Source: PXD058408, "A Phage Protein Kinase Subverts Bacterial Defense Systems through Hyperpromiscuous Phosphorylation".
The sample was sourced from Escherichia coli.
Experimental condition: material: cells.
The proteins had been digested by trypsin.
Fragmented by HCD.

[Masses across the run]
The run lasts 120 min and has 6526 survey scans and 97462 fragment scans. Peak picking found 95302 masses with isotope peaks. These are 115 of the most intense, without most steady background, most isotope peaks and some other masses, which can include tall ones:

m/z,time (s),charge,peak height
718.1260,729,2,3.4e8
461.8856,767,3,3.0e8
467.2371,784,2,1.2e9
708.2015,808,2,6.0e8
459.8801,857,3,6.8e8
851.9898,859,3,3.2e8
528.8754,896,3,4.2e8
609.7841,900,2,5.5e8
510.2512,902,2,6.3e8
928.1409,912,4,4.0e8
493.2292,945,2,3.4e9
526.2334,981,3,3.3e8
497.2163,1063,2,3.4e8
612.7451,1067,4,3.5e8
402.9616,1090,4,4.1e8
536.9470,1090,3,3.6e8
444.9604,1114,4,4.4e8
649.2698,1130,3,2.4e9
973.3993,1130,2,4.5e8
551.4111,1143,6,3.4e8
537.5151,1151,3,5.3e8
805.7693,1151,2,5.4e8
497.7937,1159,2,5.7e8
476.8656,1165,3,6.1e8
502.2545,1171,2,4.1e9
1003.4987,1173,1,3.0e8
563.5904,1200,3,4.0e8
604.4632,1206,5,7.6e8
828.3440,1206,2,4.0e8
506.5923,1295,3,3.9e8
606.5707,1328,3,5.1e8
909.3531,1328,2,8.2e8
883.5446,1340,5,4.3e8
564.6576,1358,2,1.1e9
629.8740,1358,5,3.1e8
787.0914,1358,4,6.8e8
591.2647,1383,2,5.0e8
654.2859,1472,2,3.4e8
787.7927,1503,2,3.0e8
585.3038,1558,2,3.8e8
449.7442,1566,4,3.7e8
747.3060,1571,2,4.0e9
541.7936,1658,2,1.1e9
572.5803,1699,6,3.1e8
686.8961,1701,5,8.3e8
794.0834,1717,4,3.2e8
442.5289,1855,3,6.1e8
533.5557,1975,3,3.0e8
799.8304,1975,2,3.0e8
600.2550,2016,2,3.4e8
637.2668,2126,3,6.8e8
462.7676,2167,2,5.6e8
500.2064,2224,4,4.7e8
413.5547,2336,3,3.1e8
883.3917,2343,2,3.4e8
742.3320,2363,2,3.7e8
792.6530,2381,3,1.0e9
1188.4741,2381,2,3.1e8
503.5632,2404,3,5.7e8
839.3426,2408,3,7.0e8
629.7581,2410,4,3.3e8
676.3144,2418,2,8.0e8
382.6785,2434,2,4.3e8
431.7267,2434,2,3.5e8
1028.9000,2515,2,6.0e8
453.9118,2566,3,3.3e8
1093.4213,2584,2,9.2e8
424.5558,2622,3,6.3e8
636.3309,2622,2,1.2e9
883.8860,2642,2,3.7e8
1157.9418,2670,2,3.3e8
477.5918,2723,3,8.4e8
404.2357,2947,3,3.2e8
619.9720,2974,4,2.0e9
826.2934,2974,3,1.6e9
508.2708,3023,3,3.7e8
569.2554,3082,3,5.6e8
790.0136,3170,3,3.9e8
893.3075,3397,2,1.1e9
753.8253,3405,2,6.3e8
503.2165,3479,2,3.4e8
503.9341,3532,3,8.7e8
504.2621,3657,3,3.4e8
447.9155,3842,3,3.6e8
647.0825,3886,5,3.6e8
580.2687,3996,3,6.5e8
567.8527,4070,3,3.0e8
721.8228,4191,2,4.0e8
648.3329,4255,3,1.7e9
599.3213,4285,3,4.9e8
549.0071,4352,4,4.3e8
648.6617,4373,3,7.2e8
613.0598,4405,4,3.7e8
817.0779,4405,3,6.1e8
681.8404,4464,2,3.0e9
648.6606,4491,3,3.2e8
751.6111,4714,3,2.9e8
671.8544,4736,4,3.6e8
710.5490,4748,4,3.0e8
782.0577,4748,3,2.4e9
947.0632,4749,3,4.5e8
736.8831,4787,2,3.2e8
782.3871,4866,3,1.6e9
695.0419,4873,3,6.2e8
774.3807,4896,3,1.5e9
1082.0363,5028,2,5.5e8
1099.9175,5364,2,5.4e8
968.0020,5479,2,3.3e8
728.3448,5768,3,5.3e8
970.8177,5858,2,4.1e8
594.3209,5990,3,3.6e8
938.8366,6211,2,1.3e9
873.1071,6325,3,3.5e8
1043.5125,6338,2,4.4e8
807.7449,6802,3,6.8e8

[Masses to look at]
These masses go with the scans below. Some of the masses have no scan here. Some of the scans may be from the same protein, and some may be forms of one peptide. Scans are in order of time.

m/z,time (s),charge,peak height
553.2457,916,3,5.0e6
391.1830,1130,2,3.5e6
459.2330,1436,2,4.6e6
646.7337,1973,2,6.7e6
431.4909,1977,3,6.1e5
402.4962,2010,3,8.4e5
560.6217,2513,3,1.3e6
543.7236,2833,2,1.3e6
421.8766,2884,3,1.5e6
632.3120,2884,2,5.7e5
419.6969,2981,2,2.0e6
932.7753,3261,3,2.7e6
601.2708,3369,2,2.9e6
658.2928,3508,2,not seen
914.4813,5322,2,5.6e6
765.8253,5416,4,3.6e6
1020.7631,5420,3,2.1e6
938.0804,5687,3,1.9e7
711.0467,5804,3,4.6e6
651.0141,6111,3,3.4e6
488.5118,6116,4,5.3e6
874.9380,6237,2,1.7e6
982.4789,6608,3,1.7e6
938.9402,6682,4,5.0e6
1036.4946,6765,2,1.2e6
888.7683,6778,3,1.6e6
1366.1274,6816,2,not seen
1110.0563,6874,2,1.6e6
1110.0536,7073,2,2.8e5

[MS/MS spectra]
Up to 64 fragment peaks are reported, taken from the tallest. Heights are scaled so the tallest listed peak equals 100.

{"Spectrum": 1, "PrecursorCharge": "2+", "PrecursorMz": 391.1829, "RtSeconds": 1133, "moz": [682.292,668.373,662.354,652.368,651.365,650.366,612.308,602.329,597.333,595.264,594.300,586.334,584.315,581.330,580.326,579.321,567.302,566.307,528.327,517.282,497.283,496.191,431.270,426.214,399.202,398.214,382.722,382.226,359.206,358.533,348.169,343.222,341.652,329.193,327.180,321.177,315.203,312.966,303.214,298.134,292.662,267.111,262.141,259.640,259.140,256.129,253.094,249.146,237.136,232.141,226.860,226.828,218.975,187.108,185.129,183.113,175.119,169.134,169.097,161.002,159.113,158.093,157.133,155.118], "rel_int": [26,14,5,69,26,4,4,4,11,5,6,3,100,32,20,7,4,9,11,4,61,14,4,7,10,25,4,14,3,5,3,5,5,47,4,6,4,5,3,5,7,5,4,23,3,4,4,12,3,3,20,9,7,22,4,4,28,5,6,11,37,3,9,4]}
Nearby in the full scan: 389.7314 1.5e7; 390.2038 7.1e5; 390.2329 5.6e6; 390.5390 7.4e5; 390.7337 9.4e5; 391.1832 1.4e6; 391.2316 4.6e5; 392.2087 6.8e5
Potential peptides: not identified

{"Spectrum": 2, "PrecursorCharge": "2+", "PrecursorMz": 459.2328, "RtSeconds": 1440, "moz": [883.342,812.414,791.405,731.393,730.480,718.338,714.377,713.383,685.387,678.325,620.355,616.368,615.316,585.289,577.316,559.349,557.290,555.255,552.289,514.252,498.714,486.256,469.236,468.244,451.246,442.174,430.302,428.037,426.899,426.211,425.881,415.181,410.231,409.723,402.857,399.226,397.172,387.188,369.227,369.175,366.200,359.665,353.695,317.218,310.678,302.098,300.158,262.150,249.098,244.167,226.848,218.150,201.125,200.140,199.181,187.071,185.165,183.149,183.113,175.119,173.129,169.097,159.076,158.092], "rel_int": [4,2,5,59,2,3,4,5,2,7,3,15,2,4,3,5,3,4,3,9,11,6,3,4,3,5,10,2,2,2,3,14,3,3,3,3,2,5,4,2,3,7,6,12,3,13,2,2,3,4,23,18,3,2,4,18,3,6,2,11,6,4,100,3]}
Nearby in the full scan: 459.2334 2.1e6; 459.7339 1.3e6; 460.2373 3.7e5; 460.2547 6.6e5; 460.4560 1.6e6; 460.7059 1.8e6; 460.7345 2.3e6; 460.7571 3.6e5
Potential peptides:
- DAN[Deamidated]GELVAK (confidence 0.99)
Annotated peaks:
mz,ion
218.150,y2
317.218,y3
430.302,y4
559.349,y5
616.368,y6
731.393,y7
366.200,y7(2+)
187.071,b2
302.098,b3
200.140,y2-18
201.125,y2-17
713.383,y7-18
159.076,a2
300.158,int. GEL
399.226,int. GELV
415.181,int. N[Deamidated]GEL

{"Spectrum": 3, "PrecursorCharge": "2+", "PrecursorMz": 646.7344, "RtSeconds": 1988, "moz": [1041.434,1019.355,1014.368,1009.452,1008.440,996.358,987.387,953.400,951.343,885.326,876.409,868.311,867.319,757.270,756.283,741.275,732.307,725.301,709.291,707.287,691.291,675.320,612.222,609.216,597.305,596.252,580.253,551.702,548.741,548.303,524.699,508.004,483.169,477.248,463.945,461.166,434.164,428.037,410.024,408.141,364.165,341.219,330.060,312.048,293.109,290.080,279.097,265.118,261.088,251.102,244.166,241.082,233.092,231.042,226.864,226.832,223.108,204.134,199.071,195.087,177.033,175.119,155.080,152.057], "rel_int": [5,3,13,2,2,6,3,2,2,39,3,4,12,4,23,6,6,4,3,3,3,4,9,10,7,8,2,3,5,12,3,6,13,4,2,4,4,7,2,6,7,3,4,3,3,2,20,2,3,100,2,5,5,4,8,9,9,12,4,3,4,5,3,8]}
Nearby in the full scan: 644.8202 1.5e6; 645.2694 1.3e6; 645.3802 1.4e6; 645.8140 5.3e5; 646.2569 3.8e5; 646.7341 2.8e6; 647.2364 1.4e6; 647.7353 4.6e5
Potential peptides:
- DYEC[Carbamidomethyl]LC[Glutathione]GK (confidence 0.90)
Annotated peaks:
mz,ion
204.134,y2
725.301,y4
885.326,y5
1014.368,y6
279.097,b2
408.141,b3
707.287,y4-18
996.358,y6-18
261.088,b2-18
251.102,a2
290.080,int. EC[Carbamidomethyl]

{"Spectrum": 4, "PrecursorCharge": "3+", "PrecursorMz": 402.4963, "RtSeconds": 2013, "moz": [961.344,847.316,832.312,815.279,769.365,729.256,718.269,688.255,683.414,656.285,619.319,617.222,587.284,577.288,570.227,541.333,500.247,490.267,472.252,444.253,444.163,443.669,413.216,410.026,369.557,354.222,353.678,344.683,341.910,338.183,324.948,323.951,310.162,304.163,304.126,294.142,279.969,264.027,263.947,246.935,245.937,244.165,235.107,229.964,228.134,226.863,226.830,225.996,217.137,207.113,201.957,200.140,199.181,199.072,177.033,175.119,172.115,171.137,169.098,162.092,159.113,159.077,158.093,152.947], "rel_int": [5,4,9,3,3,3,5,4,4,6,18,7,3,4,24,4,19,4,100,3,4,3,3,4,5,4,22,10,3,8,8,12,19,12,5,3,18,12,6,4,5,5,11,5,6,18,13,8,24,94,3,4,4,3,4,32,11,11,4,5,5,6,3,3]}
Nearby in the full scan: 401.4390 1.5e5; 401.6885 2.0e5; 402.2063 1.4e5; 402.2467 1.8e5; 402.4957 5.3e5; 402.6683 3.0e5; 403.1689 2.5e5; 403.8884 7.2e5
Potential peptides:
- MLNTC[Glutathione]YR (confidence 0.40)
- another sequence or form (confidence 0.60)
Annotated peaks:
mz,ion
175.119,y1
338.183,y2
847.316,y4
961.344,y5
158.093,y1-17
217.137,a2

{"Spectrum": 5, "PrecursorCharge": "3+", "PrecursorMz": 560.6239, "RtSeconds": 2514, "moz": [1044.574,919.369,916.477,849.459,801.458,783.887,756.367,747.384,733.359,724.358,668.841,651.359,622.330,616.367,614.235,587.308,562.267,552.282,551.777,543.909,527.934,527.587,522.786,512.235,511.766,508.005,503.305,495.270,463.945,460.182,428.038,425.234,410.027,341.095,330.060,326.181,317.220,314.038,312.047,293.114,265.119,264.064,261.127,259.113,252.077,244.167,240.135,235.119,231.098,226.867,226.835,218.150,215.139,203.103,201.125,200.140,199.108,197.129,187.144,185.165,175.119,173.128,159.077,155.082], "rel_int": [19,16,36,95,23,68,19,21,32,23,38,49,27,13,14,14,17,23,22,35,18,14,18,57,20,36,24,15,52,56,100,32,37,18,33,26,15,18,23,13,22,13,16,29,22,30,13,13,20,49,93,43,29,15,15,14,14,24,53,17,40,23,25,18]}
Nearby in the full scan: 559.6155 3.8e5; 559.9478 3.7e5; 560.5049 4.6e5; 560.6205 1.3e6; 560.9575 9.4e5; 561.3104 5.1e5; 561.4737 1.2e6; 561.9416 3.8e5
Compared with scan 2, the neutral mass is about 762.40 Da heavier. Recurring here: that scan's y2, y3 and y6.
Potential peptides:
- ITEYEKDANGELVAK (confidence 0.99)
Annotated peaks:
mz,ion
218.150,y2
317.220,y3
616.367,y6
801.458,y8
916.477,y9
1044.574,y10
522.786,y10(2+)
587.308,y11(2+)
668.841,y12(2+)
733.359,y13(2+)
783.887,y14(2+)
215.139,b2
200.140,y2-18
201.125,y2-17
724.358,y13-18(2+)
197.129,b2-18
187.144,a2

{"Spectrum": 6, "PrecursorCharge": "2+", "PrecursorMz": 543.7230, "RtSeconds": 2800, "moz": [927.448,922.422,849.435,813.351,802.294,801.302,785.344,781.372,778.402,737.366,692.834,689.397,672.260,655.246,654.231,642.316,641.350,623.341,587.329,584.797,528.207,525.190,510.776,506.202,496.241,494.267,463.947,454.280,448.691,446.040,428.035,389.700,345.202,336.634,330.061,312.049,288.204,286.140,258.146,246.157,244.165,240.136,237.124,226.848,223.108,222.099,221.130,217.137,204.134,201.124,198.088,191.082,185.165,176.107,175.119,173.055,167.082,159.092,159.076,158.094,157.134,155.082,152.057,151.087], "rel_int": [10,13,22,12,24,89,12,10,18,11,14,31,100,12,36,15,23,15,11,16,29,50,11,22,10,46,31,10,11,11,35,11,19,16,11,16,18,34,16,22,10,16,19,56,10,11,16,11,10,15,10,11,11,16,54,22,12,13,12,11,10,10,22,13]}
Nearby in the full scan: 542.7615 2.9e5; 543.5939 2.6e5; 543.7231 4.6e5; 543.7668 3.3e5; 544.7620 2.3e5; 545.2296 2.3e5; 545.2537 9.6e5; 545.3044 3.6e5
Potential peptides:
- DGLFC[Glutathione]AR (confidence 0.90)
Annotated peaks:
mz,ion
175.119,y1
246.157,y2
654.231,y3
801.302,y4
173.055,b2
286.140,b3
158.094,y1-17
258.146,a3

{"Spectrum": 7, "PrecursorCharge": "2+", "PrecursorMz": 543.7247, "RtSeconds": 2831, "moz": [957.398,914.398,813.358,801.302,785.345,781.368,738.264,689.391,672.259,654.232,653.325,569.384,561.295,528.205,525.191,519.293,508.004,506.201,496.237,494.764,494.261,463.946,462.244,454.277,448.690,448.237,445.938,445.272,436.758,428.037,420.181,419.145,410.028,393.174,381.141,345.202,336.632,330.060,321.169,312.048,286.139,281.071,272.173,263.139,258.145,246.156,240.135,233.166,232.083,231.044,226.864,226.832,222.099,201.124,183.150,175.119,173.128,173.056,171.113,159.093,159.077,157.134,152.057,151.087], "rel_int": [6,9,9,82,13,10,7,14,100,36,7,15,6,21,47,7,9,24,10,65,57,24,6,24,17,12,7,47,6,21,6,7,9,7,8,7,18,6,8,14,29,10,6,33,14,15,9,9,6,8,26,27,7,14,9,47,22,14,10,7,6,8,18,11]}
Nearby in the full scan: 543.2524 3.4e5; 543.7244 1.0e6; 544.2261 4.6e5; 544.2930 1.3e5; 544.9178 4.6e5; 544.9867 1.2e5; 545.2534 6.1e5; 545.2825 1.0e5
Same precursor as scan 6. Shared peaks include scan 6's b2, b3, y1, y2, y3 and y4.
Potential peptides:
- DGLFC[Glutathione]AR (confidence 0.90)
Annotated peaks:
mz,ion
175.119,y1
246.156,y2
654.232,y3
801.302,y4
173.056,b2
286.139,b3
258.145,a3

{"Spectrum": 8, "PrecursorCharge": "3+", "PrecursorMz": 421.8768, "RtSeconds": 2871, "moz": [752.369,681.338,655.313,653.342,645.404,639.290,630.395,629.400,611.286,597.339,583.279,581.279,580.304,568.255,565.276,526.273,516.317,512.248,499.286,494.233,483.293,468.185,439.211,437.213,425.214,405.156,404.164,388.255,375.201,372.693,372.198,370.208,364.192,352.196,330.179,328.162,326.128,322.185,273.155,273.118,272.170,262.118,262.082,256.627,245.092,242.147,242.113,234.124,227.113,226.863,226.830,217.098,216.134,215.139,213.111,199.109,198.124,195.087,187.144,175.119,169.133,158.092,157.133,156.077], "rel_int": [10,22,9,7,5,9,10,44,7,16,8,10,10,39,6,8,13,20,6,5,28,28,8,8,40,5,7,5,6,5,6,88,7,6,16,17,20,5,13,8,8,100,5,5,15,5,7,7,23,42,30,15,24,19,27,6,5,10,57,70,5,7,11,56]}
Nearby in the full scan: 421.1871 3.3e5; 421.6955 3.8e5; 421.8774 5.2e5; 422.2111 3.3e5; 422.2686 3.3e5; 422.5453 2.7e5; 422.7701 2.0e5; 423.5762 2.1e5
Potential peptides:
- MGHIELASPTAH (confidence 0.99)
Annotated peaks:
mz,ion
156.077,y1
227.113,y2
328.162,y3
425.214,y4
213.111,y4(2+)
512.248,y5
256.627,y5(2+)
583.279,y6
326.128,b3
439.211,b4
568.255,b5
681.338,b6
752.369,b7
494.233,y5-18
565.276,y6-18
653.342,a6
437.213,int. GHIE

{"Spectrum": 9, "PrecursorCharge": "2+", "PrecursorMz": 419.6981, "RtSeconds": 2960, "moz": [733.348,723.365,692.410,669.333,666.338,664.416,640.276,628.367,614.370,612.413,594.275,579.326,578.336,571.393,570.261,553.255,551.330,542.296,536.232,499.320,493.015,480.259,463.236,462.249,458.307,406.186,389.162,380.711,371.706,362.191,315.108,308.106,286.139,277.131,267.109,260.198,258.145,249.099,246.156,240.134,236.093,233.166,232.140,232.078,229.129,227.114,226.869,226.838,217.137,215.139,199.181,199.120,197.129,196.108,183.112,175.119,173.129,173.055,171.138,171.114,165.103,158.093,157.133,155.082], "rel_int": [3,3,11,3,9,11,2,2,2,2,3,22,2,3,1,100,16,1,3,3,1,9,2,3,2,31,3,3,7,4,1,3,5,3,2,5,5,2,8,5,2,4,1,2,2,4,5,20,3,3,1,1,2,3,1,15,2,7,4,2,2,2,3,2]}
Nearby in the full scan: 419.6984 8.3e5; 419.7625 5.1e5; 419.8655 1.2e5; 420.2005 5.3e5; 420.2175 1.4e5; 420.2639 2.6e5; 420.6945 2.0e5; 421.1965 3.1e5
Against scan 6, the neutral mass is about 248.05 Da lighter. The peaks in common include that scan's b2, b3, y1 and y2. Moved by the same mass: scan 6's y3 to 406.186, y4 to 553.255.
Potential peptides:
- DGLFC[Carbamidomethyl]AR (confidence 0.99)
Annotated peaks:
mz,ion
175.119,y1
246.156,y2
406.186,y3
553.255,y4
277.131,y4(2+)
666.338,y5
723.365,y6
173.055,b2
286.139,b3
158.093,y1-17
229.129,y2-17
389.162,y3-17
536.232,y4-17
258.145,a3
171.114,int. GL
308.106,int. FC[Carbamidomethyl]

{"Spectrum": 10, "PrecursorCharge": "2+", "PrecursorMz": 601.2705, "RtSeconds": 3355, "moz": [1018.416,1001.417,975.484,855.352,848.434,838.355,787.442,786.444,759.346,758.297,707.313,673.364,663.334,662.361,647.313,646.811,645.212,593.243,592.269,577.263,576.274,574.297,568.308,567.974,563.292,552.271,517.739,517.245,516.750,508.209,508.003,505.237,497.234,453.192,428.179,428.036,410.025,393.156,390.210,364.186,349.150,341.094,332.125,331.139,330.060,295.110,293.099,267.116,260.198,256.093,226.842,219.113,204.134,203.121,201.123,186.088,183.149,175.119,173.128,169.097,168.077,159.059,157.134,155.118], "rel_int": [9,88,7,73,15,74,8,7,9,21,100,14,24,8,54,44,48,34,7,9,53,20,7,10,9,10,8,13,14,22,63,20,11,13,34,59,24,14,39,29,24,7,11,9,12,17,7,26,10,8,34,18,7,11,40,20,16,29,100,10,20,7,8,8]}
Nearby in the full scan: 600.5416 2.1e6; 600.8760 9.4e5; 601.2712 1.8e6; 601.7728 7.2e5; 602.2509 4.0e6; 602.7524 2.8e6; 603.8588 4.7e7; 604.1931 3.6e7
Potential peptides:
- SIYMMADSGAR (confidence 0.99)
Annotated peaks:
mz,ion
175.119,y1
390.210,y4
505.237,y5
576.274,y6
707.313,y7
838.355,y8
1001.417,y9
201.123,b2
364.186,b3
173.128,a2
592.269,precursor-18(2+)

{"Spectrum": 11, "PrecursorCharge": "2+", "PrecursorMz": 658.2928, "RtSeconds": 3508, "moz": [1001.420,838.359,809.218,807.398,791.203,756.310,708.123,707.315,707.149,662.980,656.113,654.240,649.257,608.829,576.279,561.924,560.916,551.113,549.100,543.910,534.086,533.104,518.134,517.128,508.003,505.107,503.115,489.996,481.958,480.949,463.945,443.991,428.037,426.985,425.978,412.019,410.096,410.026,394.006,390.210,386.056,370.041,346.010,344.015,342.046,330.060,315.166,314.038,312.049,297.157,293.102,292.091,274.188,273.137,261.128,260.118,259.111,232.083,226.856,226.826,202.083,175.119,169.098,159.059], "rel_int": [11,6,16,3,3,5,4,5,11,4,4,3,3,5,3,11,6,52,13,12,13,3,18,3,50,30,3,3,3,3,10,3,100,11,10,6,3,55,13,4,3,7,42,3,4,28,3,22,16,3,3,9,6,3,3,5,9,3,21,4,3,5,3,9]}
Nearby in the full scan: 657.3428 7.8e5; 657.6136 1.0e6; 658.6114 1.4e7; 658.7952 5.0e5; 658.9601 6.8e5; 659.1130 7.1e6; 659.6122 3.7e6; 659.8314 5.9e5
Relative to scan 10, the neutral mass is about 114.04 Da heavier. Recurring here: scan 10's y1, y4, y6, y7, y8 and y9. Shifted by that mass: that scan's b2 to 315.166 (b3 here).
Potential peptides:
- NSIYMMADSGAR (confidence 0.80)
- another sequence or form (confidence 0.20)
Annotated peaks:
mz,ion
175.119,y1
390.210,y4
576.279,y6
707.315,y7
838.359,y8
1001.420,y9
202.083,b2
315.166,b3
297.157,b3-18

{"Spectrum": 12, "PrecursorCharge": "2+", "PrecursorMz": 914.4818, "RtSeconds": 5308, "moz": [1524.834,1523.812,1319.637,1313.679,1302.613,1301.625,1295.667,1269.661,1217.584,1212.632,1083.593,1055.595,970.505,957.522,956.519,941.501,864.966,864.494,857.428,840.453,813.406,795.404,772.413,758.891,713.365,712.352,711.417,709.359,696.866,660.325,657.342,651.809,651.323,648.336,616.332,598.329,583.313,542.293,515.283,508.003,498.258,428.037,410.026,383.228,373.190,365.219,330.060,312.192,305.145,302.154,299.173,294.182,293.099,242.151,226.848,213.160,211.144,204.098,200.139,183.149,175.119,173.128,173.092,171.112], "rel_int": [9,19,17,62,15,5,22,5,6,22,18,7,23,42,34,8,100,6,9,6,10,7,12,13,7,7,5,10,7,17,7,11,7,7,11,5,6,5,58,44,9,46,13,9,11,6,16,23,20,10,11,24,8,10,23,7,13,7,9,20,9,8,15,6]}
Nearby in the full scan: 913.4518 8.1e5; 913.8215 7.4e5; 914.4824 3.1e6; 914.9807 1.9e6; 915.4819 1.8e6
Potential peptides:
- GLMAKPDGSIIETPITAN (confidence 0.99)
Annotated peaks:
mz,ion
204.098,y2
305.145,y3
515.283,y5
616.332,y6
171.112,b2
302.154,b3
373.190,b4
713.365,b7
857.428,b9
970.505,b10
1083.593,b11
542.293,b11(2+)
1212.632,b12
1313.679,b13
657.342,b13(2+)
1523.812,b15
498.258,y5-17
840.453,y8-18
1295.667,b13-18
648.336,b13-18(2+)
696.866,b14-18(2+)
1055.595,a11
294.182,int. TPI-18
312.192,int. TPI
383.228,int. PITA
583.313,int. PDGSII

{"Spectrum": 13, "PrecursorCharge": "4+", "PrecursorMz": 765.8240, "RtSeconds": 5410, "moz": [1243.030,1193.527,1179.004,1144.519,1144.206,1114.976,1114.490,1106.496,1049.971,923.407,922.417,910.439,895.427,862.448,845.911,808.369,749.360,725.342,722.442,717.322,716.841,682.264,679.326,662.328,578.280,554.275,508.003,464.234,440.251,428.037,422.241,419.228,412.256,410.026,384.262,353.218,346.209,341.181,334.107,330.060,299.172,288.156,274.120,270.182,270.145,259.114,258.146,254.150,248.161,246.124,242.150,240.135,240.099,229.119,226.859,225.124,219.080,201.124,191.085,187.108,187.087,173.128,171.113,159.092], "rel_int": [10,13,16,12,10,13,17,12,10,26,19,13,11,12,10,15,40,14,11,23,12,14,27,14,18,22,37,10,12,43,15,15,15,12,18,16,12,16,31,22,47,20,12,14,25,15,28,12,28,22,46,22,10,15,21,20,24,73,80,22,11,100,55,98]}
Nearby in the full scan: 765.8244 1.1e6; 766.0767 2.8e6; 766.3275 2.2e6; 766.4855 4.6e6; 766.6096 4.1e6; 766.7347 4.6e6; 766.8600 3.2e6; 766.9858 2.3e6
Potential peptides:
- SMDLEQEC[Glutathione]EQLREELNETNSETK (confidence 0.90)
Annotated peaks:
mz,ion
248.161,y2
464.234,y4
578.280,y5
679.326,y6
808.369,y7
922.417,y8
725.342,y12(2+)
845.911,y14(2+)
910.439,y15(2+)
1114.490,y16(2+)
1179.004,y17(2+)
1243.030,y18(2+)
219.080,b2
334.107,b3
716.841,y12-17(2+)
191.085,a2

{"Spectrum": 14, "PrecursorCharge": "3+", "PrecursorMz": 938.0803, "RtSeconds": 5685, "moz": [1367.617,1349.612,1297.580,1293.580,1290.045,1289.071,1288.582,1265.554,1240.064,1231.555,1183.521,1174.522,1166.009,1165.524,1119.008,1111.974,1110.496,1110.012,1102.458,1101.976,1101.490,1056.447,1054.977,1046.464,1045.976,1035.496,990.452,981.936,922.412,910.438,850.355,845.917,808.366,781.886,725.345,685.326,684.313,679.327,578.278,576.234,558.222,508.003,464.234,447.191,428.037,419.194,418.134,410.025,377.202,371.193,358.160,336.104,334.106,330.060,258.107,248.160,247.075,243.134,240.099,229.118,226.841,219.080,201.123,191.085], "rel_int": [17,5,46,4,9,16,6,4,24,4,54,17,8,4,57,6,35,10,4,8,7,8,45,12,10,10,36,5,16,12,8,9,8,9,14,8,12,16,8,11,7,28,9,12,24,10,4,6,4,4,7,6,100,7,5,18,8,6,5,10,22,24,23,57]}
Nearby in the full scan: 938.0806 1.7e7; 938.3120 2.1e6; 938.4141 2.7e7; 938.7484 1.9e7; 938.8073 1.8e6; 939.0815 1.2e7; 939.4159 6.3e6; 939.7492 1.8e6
Relative to scan 13, this peptide measures about 248.05 Da lighter. The peaks in common include scan 13's y4, y5, y6, y7, y8, y12(2+), y14(2+) and y15(2+). Moved by the same mass, divided by the ion's charge: that scan's y16(2+) to 990.452, y17(2+) to 1054.977, y18(2+) to 1119.008.
Potential peptides:
- SMDLEQEC[Carbamidomethyl]EQLREELNETNSETK (confidence 0.99)
Annotated peaks:
mz,ion
248.160,y2
377.202,y3
464.234,y4
578.278,y5
679.327,y6
808.366,y7
922.412,y8
1035.496,y9
1293.580,y11
725.345,y12(2+)
781.886,y13(2+)
845.917,y14(2+)
910.438,y15(2+)
990.452,y16(2+)
1054.977,y17(2+)
1119.008,y18(2+)
1183.521,y19(2+)
1240.064,y20(2+)
1297.580,y21(2+)
219.080,b2
334.106,b3
447.191,b4
576.234,b5
981.936,y16-17(2+)
1045.976,y17-18(2+)
1046.464,y17-17(2+)
1110.496,y18-17(2+)
1174.522,y19-18(2+)
1231.555,y20-17(2+)
1288.582,y21-18(2+)
1289.071,y21-17(2+)
558.222,b5-18
191.085,a2
419.194,a4
201.123,int. DL-28
229.118,int. DL
240.099,int. EQ-18
243.134,int. LE
247.075,int. MD
258.107,int. EQ
358.160,int. DLE
371.193,int. LEQ

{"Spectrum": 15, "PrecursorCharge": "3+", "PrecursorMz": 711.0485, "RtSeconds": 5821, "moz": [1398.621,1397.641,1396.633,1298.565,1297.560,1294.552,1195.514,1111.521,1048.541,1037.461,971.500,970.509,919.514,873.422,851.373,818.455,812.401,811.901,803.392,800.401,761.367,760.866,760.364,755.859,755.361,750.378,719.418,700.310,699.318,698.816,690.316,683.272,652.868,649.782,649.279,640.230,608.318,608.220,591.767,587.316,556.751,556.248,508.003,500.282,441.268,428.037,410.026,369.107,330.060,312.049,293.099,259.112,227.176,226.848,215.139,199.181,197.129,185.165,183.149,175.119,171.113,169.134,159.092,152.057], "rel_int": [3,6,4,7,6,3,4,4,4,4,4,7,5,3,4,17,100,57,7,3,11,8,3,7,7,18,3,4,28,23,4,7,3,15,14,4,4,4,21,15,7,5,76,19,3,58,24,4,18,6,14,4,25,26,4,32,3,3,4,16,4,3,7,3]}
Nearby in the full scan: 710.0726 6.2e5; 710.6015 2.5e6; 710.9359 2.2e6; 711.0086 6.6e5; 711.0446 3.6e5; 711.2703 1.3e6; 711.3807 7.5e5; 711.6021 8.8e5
Against scan 12, the neutral mass is about 303.17 Da heavier. Shared peaks include scan 12's b2 and b10. Moved by the same mass: scan 12's y3 to 608.318 (y5 here), y5 to 818.455 (y7 here), y6 to 919.514 (y8 here).
Potential peptides:
- GLMAKPDGSIIETPITANFR (confidence 0.90)
Annotated peaks:
mz,ion
175.119,y1
608.318,y5
818.455,y7
919.514,y8
1048.541,y9
171.113,b2
970.509,b10

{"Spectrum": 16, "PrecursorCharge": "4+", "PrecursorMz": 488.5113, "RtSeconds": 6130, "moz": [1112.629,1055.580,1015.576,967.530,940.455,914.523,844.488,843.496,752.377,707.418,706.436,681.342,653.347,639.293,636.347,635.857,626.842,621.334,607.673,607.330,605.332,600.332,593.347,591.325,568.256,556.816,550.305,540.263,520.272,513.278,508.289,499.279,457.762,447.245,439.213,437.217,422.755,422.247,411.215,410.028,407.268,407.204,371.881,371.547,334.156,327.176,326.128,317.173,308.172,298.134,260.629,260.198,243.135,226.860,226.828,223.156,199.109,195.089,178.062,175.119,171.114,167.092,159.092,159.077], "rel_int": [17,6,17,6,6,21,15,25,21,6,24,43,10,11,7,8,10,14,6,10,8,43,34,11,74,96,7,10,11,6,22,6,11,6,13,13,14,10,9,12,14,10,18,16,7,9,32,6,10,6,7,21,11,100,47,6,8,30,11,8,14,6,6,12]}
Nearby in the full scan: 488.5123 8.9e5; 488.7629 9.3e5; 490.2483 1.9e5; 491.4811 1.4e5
Compared with scan 8, this peptide measures about 687.41 Da heavier. Shared peaks include that scan's b3, b4, b5, b6 and b7. Moved by the same mass, divided by the ion's charge: scan 8's y1 to 843.496 (y6 here), y2 to 914.523 (y7 here), y3 to 1015.576 (y8 here), y4 to 1112.629 (y9 here), y4(2+) to 556.816 (y9(2+) here).
Potential peptides:
- MGHIELASPTAHIWFLK (confidence 0.99)
Annotated peaks:
mz,ion
260.198,y2
407.268,y3
593.347,y4
706.436,y5
843.496,y6
422.247,y6(2+)
914.523,y7
457.762,y7(2+)
1015.576,y8
508.289,y8(2+)
1112.629,y9
556.816,y9(2+)
371.547,y9(3+)
600.332,y10(2+)
635.857,y11(2+)
607.330,y16(3+)
326.128,b3
439.213,b4
568.256,b5
681.342,b6
752.377,b7
499.279,y8-18(2+)
591.325,y10-18(2+)
626.842,y11-18(2+)
298.134,a3
411.215,a4
540.263,a5
653.347,a6
159.077,int. AS
167.092,int. GH-28
171.114,int. PT-28
195.089,int. GH
199.109,int. PT
243.135,int. IE
308.172,int. GHI
334.156,int. WF
407.204,int. PTAH
437.217,int. GHIE
159.092,imm(W)
371.881,y9(3+) 13C

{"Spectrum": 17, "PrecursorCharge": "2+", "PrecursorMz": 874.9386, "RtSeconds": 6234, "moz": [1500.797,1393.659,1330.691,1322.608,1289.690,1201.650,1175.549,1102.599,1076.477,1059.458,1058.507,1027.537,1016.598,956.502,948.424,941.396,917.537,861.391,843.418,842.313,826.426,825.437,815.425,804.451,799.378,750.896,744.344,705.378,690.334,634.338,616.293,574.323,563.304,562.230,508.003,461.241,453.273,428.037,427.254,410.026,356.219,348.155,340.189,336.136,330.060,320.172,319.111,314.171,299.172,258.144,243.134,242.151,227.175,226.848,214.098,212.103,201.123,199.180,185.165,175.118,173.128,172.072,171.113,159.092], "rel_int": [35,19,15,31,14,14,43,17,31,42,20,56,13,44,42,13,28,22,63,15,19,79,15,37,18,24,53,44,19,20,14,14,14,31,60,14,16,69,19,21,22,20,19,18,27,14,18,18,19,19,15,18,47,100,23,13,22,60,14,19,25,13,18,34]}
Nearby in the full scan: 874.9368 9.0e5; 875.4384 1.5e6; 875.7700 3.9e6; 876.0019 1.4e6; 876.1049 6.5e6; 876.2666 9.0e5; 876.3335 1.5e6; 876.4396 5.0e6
Potential peptides:
- LLEAFVQSGNKPEWM (confidence 0.99)
Annotated peaks:
mz,ion
336.136,y2
562.230,y4
690.334,y5
861.391,y7
948.424,y8
1076.477,y9
1175.549,y10
1322.608,y11
1393.659,y12
227.175,b2
356.219,b3
427.254,b4
574.323,b5
1059.458,y9-17
634.338,b12-17(2+)
199.180,a2
314.171,int. LEA
348.155,int. EAF
461.241,int. LEAF
159.092,imm(W)

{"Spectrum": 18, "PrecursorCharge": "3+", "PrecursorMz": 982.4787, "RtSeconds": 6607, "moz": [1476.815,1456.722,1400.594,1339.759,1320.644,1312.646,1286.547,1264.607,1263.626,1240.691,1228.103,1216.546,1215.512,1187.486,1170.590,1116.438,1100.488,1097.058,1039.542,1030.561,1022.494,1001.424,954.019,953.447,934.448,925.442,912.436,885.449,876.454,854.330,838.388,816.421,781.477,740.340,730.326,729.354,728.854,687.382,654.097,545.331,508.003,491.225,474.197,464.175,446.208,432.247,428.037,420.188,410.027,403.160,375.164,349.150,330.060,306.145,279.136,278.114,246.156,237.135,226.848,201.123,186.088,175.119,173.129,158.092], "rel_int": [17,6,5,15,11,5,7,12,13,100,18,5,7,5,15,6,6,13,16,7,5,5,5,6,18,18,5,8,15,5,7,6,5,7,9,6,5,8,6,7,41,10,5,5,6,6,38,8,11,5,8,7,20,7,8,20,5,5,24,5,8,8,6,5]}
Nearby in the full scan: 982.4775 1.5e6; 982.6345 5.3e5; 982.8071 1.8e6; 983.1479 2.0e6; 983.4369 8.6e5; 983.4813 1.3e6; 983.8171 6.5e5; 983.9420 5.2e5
Potential peptides:
- AAYNADFDGDQMAVHVPLTLEAQLEAR (confidence 0.99)
Annotated peaks:
mz,ion
175.119,y1
246.156,y2
687.382,y6
816.421,y7
1030.561,y9
1240.691,y11
1339.759,y12
1476.815,y13
1039.542,y19(2+)
1097.058,y20(2+)
1170.590,y21(2+)
1228.103,y22(2+)
1263.626,y23(2+)
1320.644,y24(2+)
306.145,b3
420.188,b4
491.225,b5
158.092,y1-17
403.160,b4-17
474.197,b5-17
186.088,int. NA
237.135,int. VH
278.114,int. YN
349.150,int. AYN
464.175,int. YNAD

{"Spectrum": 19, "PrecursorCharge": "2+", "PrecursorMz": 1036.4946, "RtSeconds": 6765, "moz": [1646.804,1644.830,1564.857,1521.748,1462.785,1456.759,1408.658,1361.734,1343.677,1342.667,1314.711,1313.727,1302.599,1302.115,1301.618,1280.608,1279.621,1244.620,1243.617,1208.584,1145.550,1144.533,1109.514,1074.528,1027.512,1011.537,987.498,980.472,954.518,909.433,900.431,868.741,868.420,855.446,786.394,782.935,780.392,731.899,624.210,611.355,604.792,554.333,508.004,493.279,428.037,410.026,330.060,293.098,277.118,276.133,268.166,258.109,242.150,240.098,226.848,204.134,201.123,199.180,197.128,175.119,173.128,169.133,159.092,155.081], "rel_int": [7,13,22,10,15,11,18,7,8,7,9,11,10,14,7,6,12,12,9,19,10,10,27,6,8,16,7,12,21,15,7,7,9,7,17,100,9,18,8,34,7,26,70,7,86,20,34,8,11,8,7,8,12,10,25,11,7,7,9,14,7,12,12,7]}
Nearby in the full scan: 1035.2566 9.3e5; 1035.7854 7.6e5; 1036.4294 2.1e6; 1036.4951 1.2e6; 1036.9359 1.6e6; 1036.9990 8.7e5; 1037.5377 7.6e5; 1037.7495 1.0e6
Potential peptides:
- HEIISEAEAEVAEIQEQF (confidence 0.99)
Annotated peaks:
mz,ion
493.279,b4
780.392,b7
909.433,b8
980.472,b9
1109.514,b10
1208.584,b11
604.792,b11(2+)
1279.621,b12
1408.658,b13
1521.748,b14
276.133,y2-18
277.118,y2-17
1145.550,y10-18

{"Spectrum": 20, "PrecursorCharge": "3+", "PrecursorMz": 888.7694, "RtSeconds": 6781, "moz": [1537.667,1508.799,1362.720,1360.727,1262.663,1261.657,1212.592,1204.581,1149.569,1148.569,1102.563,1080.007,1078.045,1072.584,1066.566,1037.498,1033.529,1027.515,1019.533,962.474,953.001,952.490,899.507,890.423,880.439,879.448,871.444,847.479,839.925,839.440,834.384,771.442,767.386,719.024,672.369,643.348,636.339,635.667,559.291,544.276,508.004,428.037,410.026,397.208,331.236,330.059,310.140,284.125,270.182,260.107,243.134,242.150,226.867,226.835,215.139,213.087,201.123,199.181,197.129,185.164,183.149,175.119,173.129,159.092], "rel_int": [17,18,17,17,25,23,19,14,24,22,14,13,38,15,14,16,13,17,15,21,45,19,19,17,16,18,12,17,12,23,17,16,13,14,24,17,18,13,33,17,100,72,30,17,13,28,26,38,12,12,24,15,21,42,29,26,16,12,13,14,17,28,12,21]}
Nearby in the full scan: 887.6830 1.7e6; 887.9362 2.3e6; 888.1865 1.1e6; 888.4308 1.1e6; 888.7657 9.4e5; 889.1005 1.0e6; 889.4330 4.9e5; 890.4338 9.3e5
Potential peptides:
- MGAEAIQALLKSMDLEQEC[Carbamidomethyl]EQLR picked at isotope +1 (confidence 0.55)
- another sequence or form (confidence 0.45)
Annotated peaks:
mz,ion
175.119,y1
834.384,y6
1204.581,y9
1537.667,y12
1102.563,y18(2+)
260.107,b3
1037.498,y17-17(2+)

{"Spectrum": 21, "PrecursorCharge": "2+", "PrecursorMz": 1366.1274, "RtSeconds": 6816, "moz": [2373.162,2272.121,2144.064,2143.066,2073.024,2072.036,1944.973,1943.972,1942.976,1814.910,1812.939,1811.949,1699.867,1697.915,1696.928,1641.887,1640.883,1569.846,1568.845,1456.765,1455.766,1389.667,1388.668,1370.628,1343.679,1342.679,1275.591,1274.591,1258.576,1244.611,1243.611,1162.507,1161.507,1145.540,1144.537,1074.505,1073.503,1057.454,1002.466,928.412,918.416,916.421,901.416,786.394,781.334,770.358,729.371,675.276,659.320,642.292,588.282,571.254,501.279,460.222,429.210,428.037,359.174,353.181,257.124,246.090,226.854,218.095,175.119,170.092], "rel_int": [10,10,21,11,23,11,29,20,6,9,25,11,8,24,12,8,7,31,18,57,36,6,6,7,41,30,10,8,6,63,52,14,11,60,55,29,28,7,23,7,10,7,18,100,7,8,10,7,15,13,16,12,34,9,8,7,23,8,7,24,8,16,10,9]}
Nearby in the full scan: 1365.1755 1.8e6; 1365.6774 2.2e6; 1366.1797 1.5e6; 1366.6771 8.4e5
Potential peptides:
- QQILTEEQYLDALEEFGDEFDAK (confidence 0.60)
- another sequence or form (confidence 0.40)
Annotated peaks:
mz,ion
781.334,y7
928.412,y8
1057.454,y9
1370.628,y12
257.124,b2
353.181,b3-17
1343.679,b11-18

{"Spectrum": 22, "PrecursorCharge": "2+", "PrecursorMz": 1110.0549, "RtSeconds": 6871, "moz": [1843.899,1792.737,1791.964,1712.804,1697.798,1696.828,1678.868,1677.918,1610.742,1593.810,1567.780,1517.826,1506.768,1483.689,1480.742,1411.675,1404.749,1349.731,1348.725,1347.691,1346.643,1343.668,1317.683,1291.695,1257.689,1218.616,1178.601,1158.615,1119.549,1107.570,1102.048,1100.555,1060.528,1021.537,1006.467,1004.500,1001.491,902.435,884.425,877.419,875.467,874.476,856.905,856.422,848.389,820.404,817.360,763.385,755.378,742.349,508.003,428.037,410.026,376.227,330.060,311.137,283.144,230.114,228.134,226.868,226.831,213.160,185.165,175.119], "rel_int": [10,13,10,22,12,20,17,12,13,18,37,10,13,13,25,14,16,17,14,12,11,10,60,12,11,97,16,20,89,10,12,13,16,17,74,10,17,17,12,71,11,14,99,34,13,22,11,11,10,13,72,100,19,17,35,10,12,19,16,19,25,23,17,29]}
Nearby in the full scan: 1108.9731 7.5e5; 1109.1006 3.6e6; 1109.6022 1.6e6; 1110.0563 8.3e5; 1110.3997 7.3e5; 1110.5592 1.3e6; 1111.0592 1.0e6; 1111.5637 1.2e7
Potential peptides:
- VLYFESYVVIEGGMTNLER (confidence 0.99)
Annotated peaks:
mz,ion
175.119,y1
763.385,y6
820.404,y7
877.419,y8
1006.467,y9
1119.549,y10
1218.616,y11
1317.683,y12
1480.742,y13
1567.780,y14
1696.828,y15
1843.899,y16
1060.528,y18(2+)
213.160,b2
376.227,b3
902.435,b7
1001.491,b8
1100.555,b9
884.425,b7-18
185.165,a2
228.134,int. NL
283.144,int. YF-28
311.137,int. YF

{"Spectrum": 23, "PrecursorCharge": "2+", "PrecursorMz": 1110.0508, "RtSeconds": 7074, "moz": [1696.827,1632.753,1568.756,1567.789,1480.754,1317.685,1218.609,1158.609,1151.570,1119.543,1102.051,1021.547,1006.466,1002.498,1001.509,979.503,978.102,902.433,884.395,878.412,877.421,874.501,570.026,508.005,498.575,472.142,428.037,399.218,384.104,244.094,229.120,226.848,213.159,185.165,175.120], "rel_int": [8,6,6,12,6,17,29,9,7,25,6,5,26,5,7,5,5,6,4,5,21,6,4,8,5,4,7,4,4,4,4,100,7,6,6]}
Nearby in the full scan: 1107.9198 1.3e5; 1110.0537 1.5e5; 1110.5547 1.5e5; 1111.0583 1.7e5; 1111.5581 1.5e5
Same precursor as scan 22, but 3 min later. Shared peaks include scan 22's y8, y9, y10, y11, y12, y13, y14 and y15.
Potential peptides:
- VLYFESYVVIEGGMTNLER (confidence 0.90)
Annotated peaks:
mz,ion
175.120,y1
877.421,y8
1006.466,y9
1119.543,y10
1218.609,y11
1317.685,y12
1480.754,y13
1567.789,y14
1696.827,y15
213.159,b2
902.433,b7
1001.509,b8
185.165,a2
244.094,int. EGG

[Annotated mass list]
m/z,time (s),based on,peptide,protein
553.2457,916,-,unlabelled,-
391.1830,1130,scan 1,unlabelled,-
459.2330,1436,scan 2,DAN[Deamidated]GELVAK,rpoC
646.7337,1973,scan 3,DYEC[Carbamidomethyl]LC[Glutathione]GK,rpoC
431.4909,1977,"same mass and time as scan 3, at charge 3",DYEC[Carbamidomethyl]LC[Glutathione]GK,rpoC
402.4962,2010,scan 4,MLNTC[Glutathione]YR (only a guess),"rpoC, if the peptide is right"
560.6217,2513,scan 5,ITEYEKDANGELVAK,rpoC
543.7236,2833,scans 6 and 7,DGLFC[Glutathione]AR,rpoC
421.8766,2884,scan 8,MGHIELASPTAH,rpoC
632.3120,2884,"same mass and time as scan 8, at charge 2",MGHIELASPTAH,rpoC
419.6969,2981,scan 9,DGLFC[Carbamidomethyl]AR,rpoC
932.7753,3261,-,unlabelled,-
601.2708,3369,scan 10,SIYMMADSGAR,rpoC
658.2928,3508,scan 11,NSIYMMADSGAR (uncertain),"rpoC, if the peptide is right"
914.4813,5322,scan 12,GLMAKPDGSIIETPITAN,rpoC
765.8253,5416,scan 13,SMDLEQEC[Glutathione]EQLREELNETNSETK,rpoC
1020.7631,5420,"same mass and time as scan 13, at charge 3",SMDLEQEC[Glutathione]EQLREELNETNSETK,rpoC
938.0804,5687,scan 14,SMDLEQEC[Carbamidomethyl]EQLREELNETNSETK,rpoC
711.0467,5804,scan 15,GLMAKPDGSIIETPITANFR,rpoC
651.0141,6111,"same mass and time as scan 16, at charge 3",MGHIELASPTAHIWFLK,rpoC
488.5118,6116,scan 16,MGHIELASPTAHIWFLK,rpoC
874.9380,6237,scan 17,LLEAFVQSGNKPEWM,rpoC
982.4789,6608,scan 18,AAYNADFDGDQMAVHVPLTLEAQLEAR,rpoC
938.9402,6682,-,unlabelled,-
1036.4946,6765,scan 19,HEIISEAEAEVAEIQEQF,rpoC
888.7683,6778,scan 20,MGAEAIQALLKSMDLEQEC[Carbamidomethyl]EQLR picked at isotope +1 (uncertain),"rpoC, if the peptide is right"
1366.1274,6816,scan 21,QQILTEEQYLDALEEFGDEFDAK (uncertain),"rpoC, if the peptide is right"
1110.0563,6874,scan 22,VLYFESYVVIEGGMTNLER,rpoC
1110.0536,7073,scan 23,VLYFESYVVIEGGMTNLER,rpoC

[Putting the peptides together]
- Scans 2, 3, 5, 6, 7, 8, 9, 10, 12, 13, 14, 15, 16, 17, 18, 19, 22 and 23: 14 peptides of DNA-directed RNA polymerase subunit beta' (rpoC, P0A8T8). These scans cover residues 54-60, 67-74, 102-118, 138-156, 191-213, 223-237, 455-481, 552-566, 651-668, 721-731 and 745-764 of its 1407 residues. Scans 4, 11, 20 and 21 may belong here too.